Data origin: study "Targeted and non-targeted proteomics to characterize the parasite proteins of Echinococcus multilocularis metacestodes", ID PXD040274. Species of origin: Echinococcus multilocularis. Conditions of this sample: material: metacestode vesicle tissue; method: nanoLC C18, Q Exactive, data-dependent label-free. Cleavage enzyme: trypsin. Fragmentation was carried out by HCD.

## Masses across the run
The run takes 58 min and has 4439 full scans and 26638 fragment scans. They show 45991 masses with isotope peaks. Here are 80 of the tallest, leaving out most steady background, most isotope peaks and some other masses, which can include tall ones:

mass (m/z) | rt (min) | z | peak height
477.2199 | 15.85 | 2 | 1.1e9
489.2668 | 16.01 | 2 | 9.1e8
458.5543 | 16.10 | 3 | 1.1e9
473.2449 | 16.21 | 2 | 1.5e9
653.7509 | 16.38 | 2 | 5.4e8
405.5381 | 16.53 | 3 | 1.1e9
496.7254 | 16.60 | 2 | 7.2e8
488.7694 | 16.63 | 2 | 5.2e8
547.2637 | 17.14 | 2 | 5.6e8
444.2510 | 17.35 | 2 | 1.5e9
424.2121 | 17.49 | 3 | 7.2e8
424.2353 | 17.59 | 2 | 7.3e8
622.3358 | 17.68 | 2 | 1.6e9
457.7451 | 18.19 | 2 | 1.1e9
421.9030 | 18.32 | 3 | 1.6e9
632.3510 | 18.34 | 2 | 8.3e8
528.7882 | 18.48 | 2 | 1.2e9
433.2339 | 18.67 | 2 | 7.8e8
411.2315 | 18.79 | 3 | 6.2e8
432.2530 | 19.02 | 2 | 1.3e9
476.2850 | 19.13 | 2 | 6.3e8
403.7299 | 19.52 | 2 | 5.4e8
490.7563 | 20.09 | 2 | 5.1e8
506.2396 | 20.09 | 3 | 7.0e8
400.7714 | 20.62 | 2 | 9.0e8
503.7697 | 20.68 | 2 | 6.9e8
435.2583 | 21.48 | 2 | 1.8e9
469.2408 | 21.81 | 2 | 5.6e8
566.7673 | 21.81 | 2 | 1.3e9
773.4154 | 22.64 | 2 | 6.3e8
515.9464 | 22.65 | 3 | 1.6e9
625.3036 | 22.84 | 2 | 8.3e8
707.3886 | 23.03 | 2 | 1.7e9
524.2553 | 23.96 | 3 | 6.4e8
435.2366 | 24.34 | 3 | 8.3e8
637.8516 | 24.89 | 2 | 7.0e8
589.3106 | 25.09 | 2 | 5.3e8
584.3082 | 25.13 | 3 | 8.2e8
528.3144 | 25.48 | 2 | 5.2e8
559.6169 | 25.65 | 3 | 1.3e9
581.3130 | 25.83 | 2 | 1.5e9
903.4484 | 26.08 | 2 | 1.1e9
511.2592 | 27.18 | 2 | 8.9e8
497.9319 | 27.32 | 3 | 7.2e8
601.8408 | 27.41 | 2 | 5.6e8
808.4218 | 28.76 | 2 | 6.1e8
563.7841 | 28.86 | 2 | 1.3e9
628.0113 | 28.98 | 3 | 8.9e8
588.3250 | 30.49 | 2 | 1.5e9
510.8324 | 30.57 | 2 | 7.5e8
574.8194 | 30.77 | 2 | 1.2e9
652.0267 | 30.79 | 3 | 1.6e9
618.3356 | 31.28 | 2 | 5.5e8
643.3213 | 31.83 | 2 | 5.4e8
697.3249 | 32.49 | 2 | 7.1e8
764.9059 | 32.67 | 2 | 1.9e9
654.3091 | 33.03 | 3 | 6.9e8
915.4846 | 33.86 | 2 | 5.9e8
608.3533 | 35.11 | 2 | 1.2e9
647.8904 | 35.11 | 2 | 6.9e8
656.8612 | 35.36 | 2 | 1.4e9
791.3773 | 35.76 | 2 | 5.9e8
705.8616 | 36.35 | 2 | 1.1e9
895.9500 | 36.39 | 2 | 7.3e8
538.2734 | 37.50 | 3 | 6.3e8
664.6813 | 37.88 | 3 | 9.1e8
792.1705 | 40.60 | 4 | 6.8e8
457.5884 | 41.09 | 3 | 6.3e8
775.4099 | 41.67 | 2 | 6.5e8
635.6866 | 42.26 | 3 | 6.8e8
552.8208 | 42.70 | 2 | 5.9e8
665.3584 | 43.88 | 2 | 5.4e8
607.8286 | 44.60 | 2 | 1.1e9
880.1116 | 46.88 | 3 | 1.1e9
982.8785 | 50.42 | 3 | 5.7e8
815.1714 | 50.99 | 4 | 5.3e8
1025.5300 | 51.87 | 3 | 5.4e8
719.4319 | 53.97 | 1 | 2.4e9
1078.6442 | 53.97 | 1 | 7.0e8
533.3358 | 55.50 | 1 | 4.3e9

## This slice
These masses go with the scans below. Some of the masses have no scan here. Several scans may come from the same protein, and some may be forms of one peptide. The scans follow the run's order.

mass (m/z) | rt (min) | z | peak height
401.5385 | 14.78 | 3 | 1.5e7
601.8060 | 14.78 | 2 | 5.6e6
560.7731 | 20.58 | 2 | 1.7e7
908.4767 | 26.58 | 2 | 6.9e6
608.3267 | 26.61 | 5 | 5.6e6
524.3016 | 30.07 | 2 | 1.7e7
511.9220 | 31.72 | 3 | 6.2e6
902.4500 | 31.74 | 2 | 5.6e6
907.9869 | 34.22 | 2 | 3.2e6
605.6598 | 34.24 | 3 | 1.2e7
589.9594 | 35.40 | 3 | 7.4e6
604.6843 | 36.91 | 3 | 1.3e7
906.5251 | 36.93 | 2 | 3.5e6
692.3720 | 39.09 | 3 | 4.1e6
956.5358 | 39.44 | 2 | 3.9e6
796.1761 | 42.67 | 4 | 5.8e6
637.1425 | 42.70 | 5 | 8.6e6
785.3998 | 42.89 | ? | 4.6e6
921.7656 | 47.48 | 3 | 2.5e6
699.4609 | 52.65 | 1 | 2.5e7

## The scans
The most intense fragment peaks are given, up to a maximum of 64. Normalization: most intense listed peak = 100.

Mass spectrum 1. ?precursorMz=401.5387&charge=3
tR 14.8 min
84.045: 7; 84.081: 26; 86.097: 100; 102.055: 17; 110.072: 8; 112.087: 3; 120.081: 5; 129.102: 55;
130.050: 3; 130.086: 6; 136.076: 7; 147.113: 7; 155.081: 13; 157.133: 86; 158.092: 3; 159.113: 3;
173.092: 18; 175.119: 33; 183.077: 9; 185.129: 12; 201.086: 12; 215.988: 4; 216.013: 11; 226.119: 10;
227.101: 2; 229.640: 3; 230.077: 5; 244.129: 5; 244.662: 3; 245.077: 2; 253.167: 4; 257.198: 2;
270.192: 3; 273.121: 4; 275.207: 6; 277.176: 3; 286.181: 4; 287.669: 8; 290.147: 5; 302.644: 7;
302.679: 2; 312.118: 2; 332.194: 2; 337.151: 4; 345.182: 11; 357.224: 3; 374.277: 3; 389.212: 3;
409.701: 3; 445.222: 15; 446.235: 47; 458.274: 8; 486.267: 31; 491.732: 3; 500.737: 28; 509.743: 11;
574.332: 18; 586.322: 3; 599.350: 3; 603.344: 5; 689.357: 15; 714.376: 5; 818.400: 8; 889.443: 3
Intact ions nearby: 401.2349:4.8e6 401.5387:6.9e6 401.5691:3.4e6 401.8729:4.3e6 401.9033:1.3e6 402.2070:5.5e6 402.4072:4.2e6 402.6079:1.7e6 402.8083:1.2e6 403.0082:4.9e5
Proposed sequence: AIEAEDKGVDR [almost certain]
Annotation:
* 84.045 = immonium E-H2O
* 84.081 = immonium K-NH3
* 86.097 = immonium L/I
* 102.055 = immonium E
* 112.087 = immonium R-NH3
* 157.133 = a2
* 158.092 = y1-NH3
* 173.092 = int EA-CO
* 175.119 = y1
* 183.077 = int EA-H2O
* 185.129 = b2
* 201.086 = int EA
* 244.129 = int DK
* 245.077 = int ED
* 273.121 = y2-NH3
* 287.669 = y5++
* 290.147 = y2
* 345.182 = y6++
* 389.212 = y3
* 409.701 = y7++
* 445.222 = y8++
* 446.235 = y4
* 500.737 = y9-H2O++
* 509.743 = y9++
* 574.332 = y5
* 689.357 = y6
* 818.400 = y7
* 889.443 = y8

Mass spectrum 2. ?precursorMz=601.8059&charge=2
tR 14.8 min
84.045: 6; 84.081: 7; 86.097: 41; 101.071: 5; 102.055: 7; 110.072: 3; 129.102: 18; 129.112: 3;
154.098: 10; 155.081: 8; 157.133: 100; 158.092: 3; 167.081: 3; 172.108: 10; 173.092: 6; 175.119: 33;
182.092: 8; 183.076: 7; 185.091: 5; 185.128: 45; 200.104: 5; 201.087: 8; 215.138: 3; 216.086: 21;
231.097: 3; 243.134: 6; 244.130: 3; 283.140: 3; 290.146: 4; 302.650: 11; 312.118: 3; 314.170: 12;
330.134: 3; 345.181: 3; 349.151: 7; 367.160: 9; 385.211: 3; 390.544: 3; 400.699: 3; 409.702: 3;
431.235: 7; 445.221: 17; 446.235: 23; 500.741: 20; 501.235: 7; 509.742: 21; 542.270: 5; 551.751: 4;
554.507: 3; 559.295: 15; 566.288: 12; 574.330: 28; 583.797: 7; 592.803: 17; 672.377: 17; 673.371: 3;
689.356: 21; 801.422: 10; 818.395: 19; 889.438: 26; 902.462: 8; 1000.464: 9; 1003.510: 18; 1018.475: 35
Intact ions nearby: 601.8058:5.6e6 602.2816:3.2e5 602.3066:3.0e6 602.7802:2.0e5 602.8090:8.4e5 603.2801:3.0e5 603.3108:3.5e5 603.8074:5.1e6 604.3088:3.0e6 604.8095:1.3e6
The same neutral mass as scan 1, in a different charge state and at about the same time. Recurring here: scan 1's y5, y6, y6++, y7, y7++, y8, y8++ and y9++.
Proposed sequence: AIEAEDKGVDR [almost certain]
Annotation:
* 84.045 = immonium E-H2O
* 84.081 = immonium K-NH3
* 86.097 = immonium L/I
* 102.055 = immonium E
* 129.112 = immonium R
* 157.133 = a2
* 158.092 = y1-NH3
* 173.092 = int EA-CO
* 175.119 = y1
* 183.076 = int EA-H2O
* 185.128 = b2
* 201.087 = int EA
* 215.138 = int IE-CO
* 243.134 = int IE
* 244.130 = int DK
* 290.146 = y2
* 314.170 = b3
* 345.181 = y6++
* 385.211 = b4
* 400.699 = y7-H2O++
* 409.702 = y7++
* 445.221 = y8++
* 446.235 = y4
* 500.741 = y9-H2O++
* 501.235 = y9-NH3++
* 509.742 = y9++
* 566.288 = y10++
* 574.330 = y5
* 592.803 = prec-H2O++
* 689.356 = y6
* 818.395 = y7
* 889.438 = y8
* 1000.464 = y9-H2O
* 1018.475 = y9

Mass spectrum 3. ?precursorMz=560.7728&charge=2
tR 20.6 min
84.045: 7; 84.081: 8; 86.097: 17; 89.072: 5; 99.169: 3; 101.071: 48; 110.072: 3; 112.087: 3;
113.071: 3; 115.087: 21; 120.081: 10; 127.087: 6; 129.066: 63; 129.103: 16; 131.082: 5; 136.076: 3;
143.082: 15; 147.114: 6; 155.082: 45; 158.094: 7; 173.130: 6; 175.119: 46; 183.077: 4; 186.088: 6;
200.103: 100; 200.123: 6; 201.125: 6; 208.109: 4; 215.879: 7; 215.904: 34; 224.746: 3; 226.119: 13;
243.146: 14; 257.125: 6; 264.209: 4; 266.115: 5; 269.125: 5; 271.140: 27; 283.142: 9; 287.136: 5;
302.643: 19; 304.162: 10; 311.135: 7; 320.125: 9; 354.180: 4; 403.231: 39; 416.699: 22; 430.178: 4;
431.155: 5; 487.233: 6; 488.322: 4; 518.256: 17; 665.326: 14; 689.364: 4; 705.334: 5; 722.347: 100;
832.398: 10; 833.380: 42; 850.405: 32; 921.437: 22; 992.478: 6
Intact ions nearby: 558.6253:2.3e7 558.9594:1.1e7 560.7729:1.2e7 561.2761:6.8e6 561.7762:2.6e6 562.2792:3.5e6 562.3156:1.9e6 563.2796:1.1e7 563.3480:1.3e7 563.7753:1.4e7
Proposed sequence: GAAAQGFDVER [almost certain]
Annotation:
* 84.045 = immonium E-H2O
* 101.071 = a2
* 112.087 = immonium R-NH3
* 115.087 = int AA-CO
* 120.081 = immonium F
* 129.066 = b2
* 143.082 = int AA
* 158.094 = y1-NH3
* 175.119 = y1
* 186.088 = int QG
* 200.103 = b3
* 243.146 = a4
* 257.125 = int AQG
* 271.140 = b4
* 287.136 = y2-NH3
* 304.162 = y2
* 320.125 = int GFD
* 403.231 = y3
* 416.699 = y7-H2O++
* 518.256 = y4
* 665.326 = y5
* 722.347 = y6
* 832.398 = y7-H2O
* 833.380 = y7-NH3
* 850.405 = y7
* 921.437 = y8
* 992.478 = y9

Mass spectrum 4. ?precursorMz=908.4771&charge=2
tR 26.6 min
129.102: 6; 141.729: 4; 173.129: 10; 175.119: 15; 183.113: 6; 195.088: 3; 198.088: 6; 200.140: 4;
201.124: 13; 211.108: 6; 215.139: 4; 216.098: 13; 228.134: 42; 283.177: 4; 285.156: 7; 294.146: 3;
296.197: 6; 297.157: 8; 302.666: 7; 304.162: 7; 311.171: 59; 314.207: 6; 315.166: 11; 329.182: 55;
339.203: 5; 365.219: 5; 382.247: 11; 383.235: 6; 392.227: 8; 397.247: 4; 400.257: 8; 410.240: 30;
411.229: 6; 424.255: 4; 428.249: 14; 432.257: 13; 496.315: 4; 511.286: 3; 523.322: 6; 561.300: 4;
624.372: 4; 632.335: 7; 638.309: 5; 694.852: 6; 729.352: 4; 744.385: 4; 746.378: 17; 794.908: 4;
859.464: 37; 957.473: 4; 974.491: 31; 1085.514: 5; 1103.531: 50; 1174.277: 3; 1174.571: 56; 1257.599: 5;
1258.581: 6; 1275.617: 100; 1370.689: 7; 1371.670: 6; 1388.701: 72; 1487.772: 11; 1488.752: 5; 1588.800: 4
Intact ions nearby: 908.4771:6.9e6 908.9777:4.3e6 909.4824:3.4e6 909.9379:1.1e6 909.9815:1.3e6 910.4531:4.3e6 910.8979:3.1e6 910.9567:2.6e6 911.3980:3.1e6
Proposed sequence: LNTVLTAEDINAEKER [almost certain]
Annotation:
* 173.129 = int TV-CO
* 175.119 = y1
* 183.113 = int TV-H2O
* 198.088 = int NT-H2O
* 200.140 = a2
* 201.124 = int TV
* 211.108 = b2-NH3
* 215.139 = int LT
* 216.098 = int NT
* 228.134 = b2
* 296.197 = int TVL-H2O
* 297.157 = int NTV-H2O
* 304.162 = y2
* 311.171 = b3-H2O
* 314.207 = int TVL
* 315.166 = int NTV
* 329.182 = b3
* 400.257 = a4
* 410.240 = b4-H2O
* 411.229 = b4-NH3
* 428.249 = b4
* 432.257 = y3
* 523.322 = b5-H2O
* 561.300 = y4
* 624.372 = b6-H2O
* 632.335 = y5
* 638.309 = y11++
* 694.852 = y12++
* 729.352 = y6-NH3
* 744.385 = y13++
* 746.378 = y6
* 794.908 = y14++
* 859.464 = y7
* 974.491 = y8
* 1085.514 = y9-H2O
* 1103.531 = y9
* 1174.571 = y10
* 1257.599 = y11-H2O
* 1258.581 = y11-NH3
* 1275.617 = y11
* 1370.689 = y12-H2O
* 1371.670 = y12-NH3
* 1388.701 = y12
* 1487.772 = y13
* 1588.800 = y14

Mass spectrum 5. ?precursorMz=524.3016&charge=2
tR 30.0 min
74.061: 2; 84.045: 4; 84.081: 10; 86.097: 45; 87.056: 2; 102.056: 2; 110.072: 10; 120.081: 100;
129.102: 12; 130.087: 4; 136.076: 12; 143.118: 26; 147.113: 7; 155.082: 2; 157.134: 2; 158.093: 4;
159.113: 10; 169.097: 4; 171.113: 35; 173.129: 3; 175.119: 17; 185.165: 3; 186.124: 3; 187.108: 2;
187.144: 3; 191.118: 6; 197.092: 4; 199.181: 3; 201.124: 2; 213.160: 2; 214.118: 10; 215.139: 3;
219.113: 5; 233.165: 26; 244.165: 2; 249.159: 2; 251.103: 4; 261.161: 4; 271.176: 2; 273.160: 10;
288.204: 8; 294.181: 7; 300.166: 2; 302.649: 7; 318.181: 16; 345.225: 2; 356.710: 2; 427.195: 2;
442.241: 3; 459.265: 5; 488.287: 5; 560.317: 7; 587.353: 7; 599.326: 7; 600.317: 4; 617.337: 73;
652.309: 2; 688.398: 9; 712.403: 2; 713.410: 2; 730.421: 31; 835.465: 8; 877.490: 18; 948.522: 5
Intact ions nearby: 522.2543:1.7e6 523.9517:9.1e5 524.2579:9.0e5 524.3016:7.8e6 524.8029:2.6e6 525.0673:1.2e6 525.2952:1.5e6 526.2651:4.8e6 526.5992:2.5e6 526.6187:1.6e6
Proposed sequence: VAFLGTNGLR [almost certain]
Annotation:
* 74.061 = immonium T
* 86.097 = immonium L/I
* 87.056 = immonium N
* 120.081 = immonium F
* 143.118 = a2
* 158.093 = y1-NH3
* 171.113 = b2
* 175.119 = y1
* 191.118 = int AF-CO
* 219.113 = int AF
* 233.165 = int FL-CO
* 261.161 = int FL
* 271.176 = y2-NH3
* 288.204 = y2
* 318.181 = b3
* 345.225 = y3
* 356.710 = y7-H2O++
* 442.241 = y4-NH3
* 459.265 = y4
* 488.287 = b5
* 560.317 = y5
* 599.326 = y6-H2O
* 617.337 = y6
* 730.421 = y7
* 877.490 = y8
* 948.522 = y9

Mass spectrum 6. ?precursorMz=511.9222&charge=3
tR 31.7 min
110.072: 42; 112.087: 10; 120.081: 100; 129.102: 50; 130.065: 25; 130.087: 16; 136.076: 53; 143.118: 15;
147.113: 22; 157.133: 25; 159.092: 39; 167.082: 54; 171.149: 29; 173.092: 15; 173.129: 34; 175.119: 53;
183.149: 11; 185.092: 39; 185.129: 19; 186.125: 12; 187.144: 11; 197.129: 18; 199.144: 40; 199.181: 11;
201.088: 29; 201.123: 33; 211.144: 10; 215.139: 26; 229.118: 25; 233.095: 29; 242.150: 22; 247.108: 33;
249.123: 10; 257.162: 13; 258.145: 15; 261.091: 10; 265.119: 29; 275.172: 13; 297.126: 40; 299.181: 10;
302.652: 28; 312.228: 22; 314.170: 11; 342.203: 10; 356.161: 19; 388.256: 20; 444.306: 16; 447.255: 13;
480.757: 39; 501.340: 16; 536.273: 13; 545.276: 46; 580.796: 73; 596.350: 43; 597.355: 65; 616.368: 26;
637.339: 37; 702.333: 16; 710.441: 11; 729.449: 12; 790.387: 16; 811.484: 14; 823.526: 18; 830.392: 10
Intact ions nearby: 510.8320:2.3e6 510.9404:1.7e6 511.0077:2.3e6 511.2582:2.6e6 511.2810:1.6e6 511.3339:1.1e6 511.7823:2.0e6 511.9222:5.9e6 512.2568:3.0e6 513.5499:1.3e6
Proposed sequence: EMLAELQC[Carbamidomethyl]DLRR [almost certain]
Annotation:
* 112.087 = immonium R-NH3
* 175.119 = y1
* 233.095 = a2
* 261.091 = b2
* 314.170 = int LAE
* 356.161 = b3-H2O
* 444.306 = y3
* 480.757 = y7++
* 536.273 = y8-H2O++
* 545.276 = y8++
* 580.796 = y9++
* 637.339 = y10++
* 702.333 = y5-NH3
* 830.392 = y6-NH3
Likely interfering peptide: EYLDILQK/2 at m/z 511.28, with y1 147.113, y2 275.172, y3 388.256, y4 501.340, y5 616.368, y6 729.449

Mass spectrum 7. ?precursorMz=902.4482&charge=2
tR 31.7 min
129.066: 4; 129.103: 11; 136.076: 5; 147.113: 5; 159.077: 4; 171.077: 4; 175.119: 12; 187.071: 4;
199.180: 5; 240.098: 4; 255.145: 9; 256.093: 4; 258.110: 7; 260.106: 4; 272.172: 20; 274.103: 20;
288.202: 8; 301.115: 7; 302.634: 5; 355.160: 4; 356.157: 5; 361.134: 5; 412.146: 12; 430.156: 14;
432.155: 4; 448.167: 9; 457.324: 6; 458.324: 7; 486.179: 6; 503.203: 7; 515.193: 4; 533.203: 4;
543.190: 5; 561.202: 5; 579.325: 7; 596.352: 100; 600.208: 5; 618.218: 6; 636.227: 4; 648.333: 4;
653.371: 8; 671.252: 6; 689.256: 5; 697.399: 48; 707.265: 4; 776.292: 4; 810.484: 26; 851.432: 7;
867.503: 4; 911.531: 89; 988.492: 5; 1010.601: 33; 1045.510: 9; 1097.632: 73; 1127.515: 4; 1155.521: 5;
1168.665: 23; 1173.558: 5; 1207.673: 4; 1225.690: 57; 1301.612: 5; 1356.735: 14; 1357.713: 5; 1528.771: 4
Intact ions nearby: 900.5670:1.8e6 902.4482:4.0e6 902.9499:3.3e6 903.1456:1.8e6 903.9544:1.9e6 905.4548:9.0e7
Proposed sequence: SSTGDMGASVTLTPGGLPR [almost certain]
Annotation:
* 129.066 = int GA
* 159.077 = int TG
* 175.119 = y1
* 255.145 = y2-NH3
* 256.093 = int TGD-H2O
* 258.110 = b3-H2O
* 260.106 = int MGA
* 272.172 = y2
* 274.103 = int TGD
* 361.134 = int STGD
* 430.156 = b5-H2O
* 448.167 = b5
* 561.202 = b6-H2O
* 579.325 = y6-NH3
* 596.352 = y6
* 618.218 = b7-H2O
* 636.227 = b7
* 689.256 = b8-H2O
* 697.399 = y7
* 707.265 = b8
* 776.292 = b9-H2O
* 810.484 = y8
* 911.531 = y9
* 1010.601 = y10
* 1097.632 = y11
* 1168.665 = y12
* 1207.673 = y13-H2O
* 1225.690 = y13
* 1356.735 = y14
* 1528.771 = y16

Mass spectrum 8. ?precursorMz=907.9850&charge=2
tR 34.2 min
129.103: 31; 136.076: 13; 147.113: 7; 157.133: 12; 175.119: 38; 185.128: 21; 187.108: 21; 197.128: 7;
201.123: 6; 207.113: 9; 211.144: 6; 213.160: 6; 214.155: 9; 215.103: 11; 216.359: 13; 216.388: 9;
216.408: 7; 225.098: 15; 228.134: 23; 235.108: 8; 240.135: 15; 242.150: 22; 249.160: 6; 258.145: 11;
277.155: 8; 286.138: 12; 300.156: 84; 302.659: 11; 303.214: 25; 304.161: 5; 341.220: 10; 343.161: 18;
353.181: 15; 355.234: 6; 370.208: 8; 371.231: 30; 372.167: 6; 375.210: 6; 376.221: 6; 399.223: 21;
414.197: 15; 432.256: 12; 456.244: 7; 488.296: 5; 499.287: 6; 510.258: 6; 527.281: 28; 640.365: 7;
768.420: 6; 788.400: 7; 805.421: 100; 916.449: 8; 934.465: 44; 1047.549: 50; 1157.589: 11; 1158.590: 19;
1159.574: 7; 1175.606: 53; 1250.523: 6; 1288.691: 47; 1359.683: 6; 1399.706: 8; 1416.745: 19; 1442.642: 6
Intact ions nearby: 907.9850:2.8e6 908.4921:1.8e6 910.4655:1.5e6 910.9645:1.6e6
Proposed sequence: IADVQLQLEPFEEKR [almost certain]
Annotation:
* 157.133 = a2
* 175.119 = y1
* 185.128 = b2
* 187.108 = int DV-CO
* 214.155 = int QL-CO
* 215.103 = int DV
* 228.134 = int VQ
* 240.135 = int EK-H2O
* 242.150 = int QL
* 258.145 = int EK
* 286.138 = int ADV
* 300.156 = b3
* 303.214 = y2
* 341.220 = int VQL
* 343.161 = int DVQ
* 355.234 = int LQL
* 370.208 = int QLQ
* 371.231 = a4
* 399.223 = b4
* 414.197 = int ADVQ
* 432.256 = y3
* 456.244 = int DVQL
* 499.287 = a5
* 510.258 = b5-NH3
* 527.281 = b5
* 640.365 = b6
* 768.420 = b7
* 788.400 = y6-NH3
* 805.421 = y6
* 916.449 = y7-H2O
* 934.465 = y7
* 1047.549 = y8
* 1157.589 = y9-H2O
* 1158.590 = y9-NH3
* 1175.606 = y9
* 1288.691 = y10
* 1416.745 = y11

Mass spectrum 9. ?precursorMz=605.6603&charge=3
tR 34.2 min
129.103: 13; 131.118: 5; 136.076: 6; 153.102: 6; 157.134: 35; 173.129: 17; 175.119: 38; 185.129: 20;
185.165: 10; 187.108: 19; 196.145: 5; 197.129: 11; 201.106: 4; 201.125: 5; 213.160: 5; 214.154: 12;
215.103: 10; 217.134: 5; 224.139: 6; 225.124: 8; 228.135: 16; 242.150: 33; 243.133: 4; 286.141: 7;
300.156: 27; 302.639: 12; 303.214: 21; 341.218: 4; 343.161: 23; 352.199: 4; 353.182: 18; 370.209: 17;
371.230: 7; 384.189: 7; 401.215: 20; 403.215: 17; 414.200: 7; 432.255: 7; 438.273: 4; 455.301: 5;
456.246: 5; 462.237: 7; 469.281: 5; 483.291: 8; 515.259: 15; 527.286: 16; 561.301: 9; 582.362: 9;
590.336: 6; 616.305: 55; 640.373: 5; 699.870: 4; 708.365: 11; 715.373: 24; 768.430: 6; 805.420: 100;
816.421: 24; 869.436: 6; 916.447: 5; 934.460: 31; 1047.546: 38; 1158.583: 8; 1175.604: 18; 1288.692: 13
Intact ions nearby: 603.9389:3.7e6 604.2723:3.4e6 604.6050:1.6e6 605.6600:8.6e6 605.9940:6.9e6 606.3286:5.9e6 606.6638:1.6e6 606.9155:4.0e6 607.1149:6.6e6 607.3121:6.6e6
Same neutral mass as scan 8, at another charge and at about the same time. The peaks in common include scan 8's y1, y2, y3, y6, y7, y8, y9 and y10.
Proposed sequence: IADVQLQLEPFEEKR [almost certain]
Annotation:
* 157.134 = a2
* 175.119 = y1
* 185.129 = b2
* 187.108 = int DV-CO
* 214.154 = int QL-CO
* 215.103 = int DV
* 225.124 = int LE-H2O
* 228.135 = int VQ
* 242.150 = int QL
* 243.133 = int LE
* 286.141 = int ADV
* 300.156 = b3
* 303.214 = y2
* 341.218 = int VQL
* 343.161 = int DVQ
* 370.209 = int QLQ
* 403.215 = y6++
* 414.200 = int ADVQ
* 432.255 = y3
* 456.246 = int DVQL
* 469.281 = int VQLQ
* 483.291 = int QLQL
* 527.286 = b5
* 561.301 = y4
* 640.373 = b6
* 699.870 = y11-H2O++
* 708.365 = y5
* 768.430 = b7
* 805.420 = y6
* 916.447 = y7-H2O
* 934.460 = y7
* 1047.546 = y8
* 1158.583 = y9-NH3
* 1175.604 = y9
* 1288.692 = y10

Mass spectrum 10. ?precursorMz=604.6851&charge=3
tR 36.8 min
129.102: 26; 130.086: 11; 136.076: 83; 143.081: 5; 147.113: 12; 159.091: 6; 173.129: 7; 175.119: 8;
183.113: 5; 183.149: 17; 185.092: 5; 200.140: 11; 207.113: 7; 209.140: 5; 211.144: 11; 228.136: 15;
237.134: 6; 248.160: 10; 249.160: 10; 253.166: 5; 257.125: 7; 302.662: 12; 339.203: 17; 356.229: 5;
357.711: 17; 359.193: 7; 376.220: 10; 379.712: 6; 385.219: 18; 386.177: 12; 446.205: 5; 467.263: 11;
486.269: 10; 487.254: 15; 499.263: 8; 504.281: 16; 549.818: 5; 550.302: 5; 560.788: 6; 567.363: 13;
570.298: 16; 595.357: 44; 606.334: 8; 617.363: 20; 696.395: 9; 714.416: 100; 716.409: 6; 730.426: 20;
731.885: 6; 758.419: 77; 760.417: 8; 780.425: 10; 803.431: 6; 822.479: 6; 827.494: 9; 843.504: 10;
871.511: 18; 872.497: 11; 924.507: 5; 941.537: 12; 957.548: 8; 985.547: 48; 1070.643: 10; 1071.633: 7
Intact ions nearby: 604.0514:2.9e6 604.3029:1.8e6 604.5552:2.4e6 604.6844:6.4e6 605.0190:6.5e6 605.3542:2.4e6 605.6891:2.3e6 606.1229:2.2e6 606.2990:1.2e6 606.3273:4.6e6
Proposed sequence: LRDPLYINLPLQQTK [almost certain]
Annotation:
* 129.102 = y1-H2O
* 130.086 = y1-NH3
* 136.076 = immonium Y
* 147.113 = y1
* 183.149 = int PL-CO
* 200.140 = int IN-CO
* 211.144 = int PL
* 228.136 = int IN
* 248.160 = y2
* 253.166 = b2-NH3
* 257.125 = int QQ
* 339.203 = int PLQ
* 357.711 = y6++
* 359.193 = y3-NH3
* 376.220 = y3
* 379.712 = b6++
* 385.219 = b3
* 467.263 = int PLQQ
* 486.269 = y4-H2O
* 487.254 = y4-NH3
* 504.281 = y4
* 549.818 = b9++
* 567.363 = a5
* 595.357 = b5
* 617.363 = y5
* 696.395 = y6-H2O
* 714.416 = y6
* 730.426 = a6
* 758.419 = b6
* 827.494 = y7
* 843.504 = a7
* 871.511 = b7
* 924.507 = y8-NH3
* 941.537 = y8
* 957.548 = a8
* 985.547 = b8

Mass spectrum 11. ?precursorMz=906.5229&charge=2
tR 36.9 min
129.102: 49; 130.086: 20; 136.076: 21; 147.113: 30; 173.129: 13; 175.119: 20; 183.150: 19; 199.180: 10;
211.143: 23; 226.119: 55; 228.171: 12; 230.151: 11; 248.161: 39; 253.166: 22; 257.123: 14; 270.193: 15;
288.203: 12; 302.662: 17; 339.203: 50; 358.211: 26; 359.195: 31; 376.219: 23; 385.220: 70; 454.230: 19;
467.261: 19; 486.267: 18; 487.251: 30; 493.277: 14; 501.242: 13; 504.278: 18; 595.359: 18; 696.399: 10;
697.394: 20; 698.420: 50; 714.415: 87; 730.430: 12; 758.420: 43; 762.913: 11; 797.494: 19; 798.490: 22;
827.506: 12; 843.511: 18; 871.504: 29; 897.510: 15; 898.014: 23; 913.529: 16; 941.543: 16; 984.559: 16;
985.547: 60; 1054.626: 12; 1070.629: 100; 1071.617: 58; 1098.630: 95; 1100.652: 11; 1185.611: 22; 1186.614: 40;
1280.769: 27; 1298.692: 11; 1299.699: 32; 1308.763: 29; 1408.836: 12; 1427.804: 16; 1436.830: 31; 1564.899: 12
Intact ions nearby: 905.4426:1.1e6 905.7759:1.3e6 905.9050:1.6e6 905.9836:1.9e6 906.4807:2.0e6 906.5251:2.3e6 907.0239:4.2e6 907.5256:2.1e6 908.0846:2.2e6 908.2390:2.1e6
The same neutral mass as scan 10, in a different charge state and at about the same time. Shared peaks include scan 10's b8, y1, y2, y3, y4, y6, y7 and y8.
Proposed sequence: LRDPLYINLPLQQTK [almost certain]
Annotation:
* 129.102 = y1-H2O
* 130.086 = y1-NH3
* 136.076 = immonium Y
* 147.113 = y1
* 183.150 = int PL-CO
* 211.143 = int PL
* 230.151 = y2-H2O
* 248.161 = y2
* 253.166 = b2-NH3
* 257.123 = int QQ
* 270.193 = b2
* 339.203 = int PLQ
* 358.211 = y3-H2O
* 359.195 = y3-NH3
* 376.219 = y3
* 385.220 = b3
* 467.261 = int PLQQ
* 486.267 = y4-H2O
* 487.251 = y4-NH3
* 493.277 = b8++
* 504.278 = y4
* 595.359 = b5
* 696.399 = y6-H2O
* 697.394 = y6-NH3
* 714.415 = y6
* 758.420 = b6
* 827.506 = y7
* 843.511 = a7
* 871.504 = b7
* 897.510 = prec-H2O++
* 898.014 = prec-NH3++
* 941.543 = y8
* 985.547 = b8
* 1054.626 = y9
* 1070.629 = a9
* 1098.630 = b9
* 1280.769 = a11
* 1308.763 = b11
* 1408.836 = a12
* 1436.830 = b12
* 1564.899 = b13
Likely interfering peptide: LSSPQLDSADVPIEALR/2 at m/z 905.98, with y1 175.119, y2 288.203, y6 698.420, y7 797.494, y11 1185.611, y12 1298.692

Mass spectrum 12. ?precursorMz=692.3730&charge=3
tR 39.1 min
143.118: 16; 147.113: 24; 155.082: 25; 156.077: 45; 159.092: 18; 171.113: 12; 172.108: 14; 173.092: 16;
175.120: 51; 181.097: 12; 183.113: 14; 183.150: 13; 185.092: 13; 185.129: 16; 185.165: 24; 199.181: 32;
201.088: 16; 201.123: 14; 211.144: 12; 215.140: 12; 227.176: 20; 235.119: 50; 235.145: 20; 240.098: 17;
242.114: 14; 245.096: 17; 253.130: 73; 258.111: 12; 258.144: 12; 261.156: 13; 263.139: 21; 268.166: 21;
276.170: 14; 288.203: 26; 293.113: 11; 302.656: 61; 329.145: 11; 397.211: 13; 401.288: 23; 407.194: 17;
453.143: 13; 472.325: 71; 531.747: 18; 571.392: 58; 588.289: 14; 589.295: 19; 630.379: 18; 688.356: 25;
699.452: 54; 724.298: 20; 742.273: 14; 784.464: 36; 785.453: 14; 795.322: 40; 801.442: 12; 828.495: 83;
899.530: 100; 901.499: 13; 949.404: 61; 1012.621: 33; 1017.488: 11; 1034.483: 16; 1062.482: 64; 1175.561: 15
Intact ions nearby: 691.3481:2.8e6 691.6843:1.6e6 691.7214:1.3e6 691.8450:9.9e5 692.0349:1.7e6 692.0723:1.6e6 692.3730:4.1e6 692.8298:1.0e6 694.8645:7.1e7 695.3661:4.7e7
Proposed sequence: SEHPGTDAPGLLAEQVALLR selected as M+1 [almost certain]
Annotation:
* 143.118 = int GL-CO
* 155.082 = int PG
* 171.113 = int GL
* 173.092 = int AE-CO
* 175.120 = y1
* 185.129 = int LA
* 199.181 = int LL-CO
* 201.088 = int AE
* 227.176 = int LL
* 235.119 = int HP
* 240.098 = int EQ-H2O
* 258.111 = int EQ
* 268.166 = int PGL
* 288.203 = y2
* 329.145 = int AEQ
* 401.288 = y3
* 472.325 = y4
* 531.747 = b11++
* 571.392 = y5
* 588.289 = b12++
* 699.452 = y6
* 724.298 = b7
* 795.322 = b8
* 828.495 = y7
* 899.530 = y8
* 949.404 = b10
* 1012.621 = y9
* 1062.482 = b11
* 1175.561 = b12

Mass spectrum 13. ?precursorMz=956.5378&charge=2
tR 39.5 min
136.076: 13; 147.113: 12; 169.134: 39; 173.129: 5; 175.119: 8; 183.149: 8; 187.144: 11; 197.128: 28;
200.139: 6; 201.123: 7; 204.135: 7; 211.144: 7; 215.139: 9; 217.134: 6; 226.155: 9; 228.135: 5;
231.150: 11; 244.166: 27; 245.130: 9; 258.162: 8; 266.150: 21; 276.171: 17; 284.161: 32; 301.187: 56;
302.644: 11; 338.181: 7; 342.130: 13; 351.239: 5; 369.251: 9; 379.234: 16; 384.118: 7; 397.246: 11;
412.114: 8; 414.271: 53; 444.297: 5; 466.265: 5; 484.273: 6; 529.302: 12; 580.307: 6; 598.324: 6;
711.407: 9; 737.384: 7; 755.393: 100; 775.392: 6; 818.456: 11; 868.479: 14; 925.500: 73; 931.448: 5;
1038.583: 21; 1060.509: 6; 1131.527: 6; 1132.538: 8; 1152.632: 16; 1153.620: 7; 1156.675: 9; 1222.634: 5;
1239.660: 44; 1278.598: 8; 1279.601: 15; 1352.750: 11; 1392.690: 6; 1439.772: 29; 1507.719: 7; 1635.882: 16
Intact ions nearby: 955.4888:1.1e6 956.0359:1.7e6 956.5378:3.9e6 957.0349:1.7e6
Proposed sequence: KFPVSISNLGLPEDIGPK selected as M+1 [almost certain]
Annotation:
* 147.113 = y1
* 169.134 = int PV-CO
* 173.129 = int SI-CO
* 183.149 = int LP-CO
* 197.128 = int PV
* 200.139 = int NL-CO
* 201.123 = int SI
* 211.144 = int LP
* 217.134 = int FP-CO
* 226.155 = y2-H2O
* 228.135 = int NL
* 244.166 = y2
* 245.130 = int FP
* 258.162 = b2-H2O
* 276.171 = b2
* 284.161 = y3-NH3
* 301.187 = y3
* 342.130 = int PED
* 397.246 = y4-NH3
* 414.271 = y4
* 529.302 = y5
* 598.324 = int PVSISN
* 737.384 = y7-H2O
* 755.393 = y7
* 818.456 = y16++
* 868.479 = y8
* 925.500 = y9
* 1038.583 = y10
* 1152.632 = y11
* 1156.675 = b11
* 1222.634 = y12-NH3
* 1239.660 = y12
* 1352.750 = y13
* 1439.772 = y14

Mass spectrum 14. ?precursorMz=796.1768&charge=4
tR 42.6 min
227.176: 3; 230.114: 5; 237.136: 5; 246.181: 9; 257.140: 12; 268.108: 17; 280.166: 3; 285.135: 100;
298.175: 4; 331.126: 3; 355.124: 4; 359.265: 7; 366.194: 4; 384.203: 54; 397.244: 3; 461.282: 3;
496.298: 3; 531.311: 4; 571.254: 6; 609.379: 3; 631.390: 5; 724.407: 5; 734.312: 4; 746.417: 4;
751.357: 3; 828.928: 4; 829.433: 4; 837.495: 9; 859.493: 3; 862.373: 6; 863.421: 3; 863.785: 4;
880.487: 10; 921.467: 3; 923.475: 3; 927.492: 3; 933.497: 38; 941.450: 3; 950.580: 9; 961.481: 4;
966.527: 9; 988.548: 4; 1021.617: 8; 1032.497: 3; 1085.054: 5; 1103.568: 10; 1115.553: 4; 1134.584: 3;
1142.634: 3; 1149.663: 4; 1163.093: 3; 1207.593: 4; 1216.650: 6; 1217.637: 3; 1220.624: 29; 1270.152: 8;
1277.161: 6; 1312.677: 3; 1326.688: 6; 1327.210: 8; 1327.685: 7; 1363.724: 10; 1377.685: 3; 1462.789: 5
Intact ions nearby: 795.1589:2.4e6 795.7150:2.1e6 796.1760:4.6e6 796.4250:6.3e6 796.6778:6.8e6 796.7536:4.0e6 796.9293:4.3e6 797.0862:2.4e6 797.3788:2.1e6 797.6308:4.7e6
Proposed sequence: FHVPLPSRDETC[Carbamidomethyl]IFALRPLSNTVGDLVK [about even]
Annotation:
* 237.136 = int HV
* 246.181 = y2
* 257.140 = a2
* 280.166 = int LPS-H2O
* 285.135 = b2
* 298.175 = int LPS
* 359.265 = y3
* 366.194 = b3-H2O
* 384.203 = b3
* 531.311 = y5
* 933.497 = y25+++
* 966.527 = y26+++
* 1142.634 = y11

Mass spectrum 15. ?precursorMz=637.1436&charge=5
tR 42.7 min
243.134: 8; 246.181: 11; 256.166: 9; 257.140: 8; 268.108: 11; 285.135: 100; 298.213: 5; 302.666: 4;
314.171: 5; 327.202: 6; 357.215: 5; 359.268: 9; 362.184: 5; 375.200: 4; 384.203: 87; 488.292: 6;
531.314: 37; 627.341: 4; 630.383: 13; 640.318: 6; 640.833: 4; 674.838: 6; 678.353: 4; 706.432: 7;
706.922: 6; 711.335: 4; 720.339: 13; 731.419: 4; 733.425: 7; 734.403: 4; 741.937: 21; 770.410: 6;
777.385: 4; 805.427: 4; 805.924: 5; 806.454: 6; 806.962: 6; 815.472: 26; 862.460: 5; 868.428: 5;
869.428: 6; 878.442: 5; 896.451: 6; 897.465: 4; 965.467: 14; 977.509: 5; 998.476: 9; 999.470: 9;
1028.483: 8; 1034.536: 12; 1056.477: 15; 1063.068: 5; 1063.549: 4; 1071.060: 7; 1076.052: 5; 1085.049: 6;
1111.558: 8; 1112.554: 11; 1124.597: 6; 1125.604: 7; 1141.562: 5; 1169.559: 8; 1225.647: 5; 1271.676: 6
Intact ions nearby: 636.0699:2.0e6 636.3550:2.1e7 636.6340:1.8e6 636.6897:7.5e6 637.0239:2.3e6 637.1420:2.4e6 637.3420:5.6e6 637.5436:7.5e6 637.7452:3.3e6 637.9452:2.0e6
Proposed sequence: FHVPLPSRDETC[Carbamidomethyl]IFALRPLSNTVGDLVK [highly likely]
Annotation:
* 246.181 = y2
* 257.140 = a2
* 285.135 = b2
* 357.215 = y7-H2O++
* 359.268 = y3
* 384.203 = b3
* 531.314 = y5
* 630.383 = y6
* 711.335 = b12-H2O++
* 720.339 = b12++
* 733.425 = y14-NH3++
* 741.937 = y14++
* 806.962 = y15-NH3++
* 815.472 = y15++
* 1124.597 = y20++
* 1125.604 = b19++

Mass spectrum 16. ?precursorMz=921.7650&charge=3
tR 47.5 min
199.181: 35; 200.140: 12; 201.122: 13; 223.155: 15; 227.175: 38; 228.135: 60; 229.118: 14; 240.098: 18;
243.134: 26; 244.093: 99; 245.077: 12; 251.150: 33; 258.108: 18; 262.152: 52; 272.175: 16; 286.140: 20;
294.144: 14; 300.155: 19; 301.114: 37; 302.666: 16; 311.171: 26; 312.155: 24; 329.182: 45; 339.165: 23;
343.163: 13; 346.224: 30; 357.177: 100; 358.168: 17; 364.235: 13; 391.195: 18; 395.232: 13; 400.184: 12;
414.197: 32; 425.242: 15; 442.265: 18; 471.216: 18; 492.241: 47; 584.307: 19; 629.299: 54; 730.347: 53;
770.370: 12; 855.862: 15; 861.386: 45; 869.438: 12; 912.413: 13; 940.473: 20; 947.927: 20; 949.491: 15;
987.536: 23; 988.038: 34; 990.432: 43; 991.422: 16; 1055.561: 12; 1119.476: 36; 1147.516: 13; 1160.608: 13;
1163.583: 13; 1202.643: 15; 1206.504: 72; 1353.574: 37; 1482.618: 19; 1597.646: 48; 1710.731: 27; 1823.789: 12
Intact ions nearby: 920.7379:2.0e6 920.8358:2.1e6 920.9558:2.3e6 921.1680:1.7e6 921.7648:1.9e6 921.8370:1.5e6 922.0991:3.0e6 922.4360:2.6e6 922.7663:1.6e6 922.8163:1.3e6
Proposed sequence: IGGELGDQVALLDEFSEEMTHTESR [almost certain]
Annotation:
* 199.181 = int LL-CO
* 200.140 = a3
* 201.122 = int LD-CO
* 227.175 = int LL
* 228.135 = b3
* 229.118 = int LD
* 243.134 = int EL
* 244.093 = int DQ
* 245.077 = int DE
* 262.152 = y2
* 286.140 = int LGD
* 300.155 = int GEL
* 301.114 = int GDQ
* 329.182 = a4
* 339.165 = b4-H2O
* 343.163 = int DQV
* 357.177 = b4
* 391.195 = y3
* 400.184 = int GDQV
* 414.197 = int LGDQ
* 492.241 = y4
* 629.299 = y5
* 730.347 = y6
* 770.370 = b8
* 855.862 = y14++
* 861.386 = y7
* 869.438 = b9
* 912.413 = y15++
* 940.473 = b10
* 947.927 = y16++
* 990.432 = y8
* 1119.476 = y9
* 1147.516 = y20++
* 1206.504 = y10
* 1353.574 = y11
* 1482.618 = y12
* 1597.646 = y13
* 1710.731 = y14

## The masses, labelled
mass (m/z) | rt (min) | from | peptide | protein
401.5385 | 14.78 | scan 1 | AIEAEDKGVDR | Calcium uniporter protein (A0A068Y265)
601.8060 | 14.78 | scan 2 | AIEAEDKGVDR | Calcium uniporter protein (A0A068Y265)
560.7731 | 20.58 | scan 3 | GAAAQGFDVER | Calcium uniporter protein (A0A068Y265)
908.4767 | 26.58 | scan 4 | LNTVLTAEDINAEKER | Calcium uniporter protein (A0A068Y265)
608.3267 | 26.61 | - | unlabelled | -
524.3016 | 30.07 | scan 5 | VAFLGTNGLR | Calcium uniporter protein (A0A068Y265)
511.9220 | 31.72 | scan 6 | EMLAELQC[Carbamidomethyl]DLRR | Calcium uniporter protein (A0A068Y265)
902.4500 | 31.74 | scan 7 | SSTGDMGASVTLTPGGLPR | Calcium uniporter protein (A0A068Y265)
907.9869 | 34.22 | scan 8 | IADVQLQLEPFEEKR | Calcium uniporter protein (A0A068Y265)
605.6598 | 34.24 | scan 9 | IADVQLQLEPFEEKR | Calcium uniporter protein (A0A068Y265)
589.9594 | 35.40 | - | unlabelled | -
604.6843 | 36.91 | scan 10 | LRDPLYINLPLQQTK | Calcium uniporter protein (A0A068Y265)
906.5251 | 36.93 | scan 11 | LRDPLYINLPLQQTK | Calcium uniporter protein (A0A068Y265)
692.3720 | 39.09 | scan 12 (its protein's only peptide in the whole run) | SEHPGTDAPGLLAEQVALLR selected as M+1 | Syntaxin 6 (A0A068Y945) (rests on one peptide)
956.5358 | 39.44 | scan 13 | KFPVSISNLGLPEDIGPK selected as M+1 | Calcium uniporter protein (A0A068Y265)
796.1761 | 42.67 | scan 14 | FHVPLPSRDETC[Carbamidomethyl]IFALRPLSNTVGDLVK (uncertain) | Calcium uniporter protein (A0A068Y265), if the peptide is right
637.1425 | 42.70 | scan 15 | FHVPLPSRDETC[Carbamidomethyl]IFALRPLSNTVGDLVK | Calcium uniporter protein (A0A068Y265)
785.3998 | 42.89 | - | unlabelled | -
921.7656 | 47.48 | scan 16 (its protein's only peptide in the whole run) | IGGELGDQVALLDEFSEEMTHTESR | Syntaxin 6 (A0A068Y945) (rests on one peptide)
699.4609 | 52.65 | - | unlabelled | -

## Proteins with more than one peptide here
- Scans 1, 2, 3, 4, 5, 6, 7, 8, 9, 10, 11, 13 and 15: 10 peptides of Calcium uniporter protein (A0A068Y265). These scans cover residues 31-98, 121-138, 150-165, 171-185, 270-280 and 286-312 of its 323 residues. Scan 14 may belong here too.
- Scans 12 and 16: 2 peptides of Syntaxin 6 (EmuJ_000863200, A0A068Y945). These scans cover residues 170-189 and 212-236 of its 277 residues.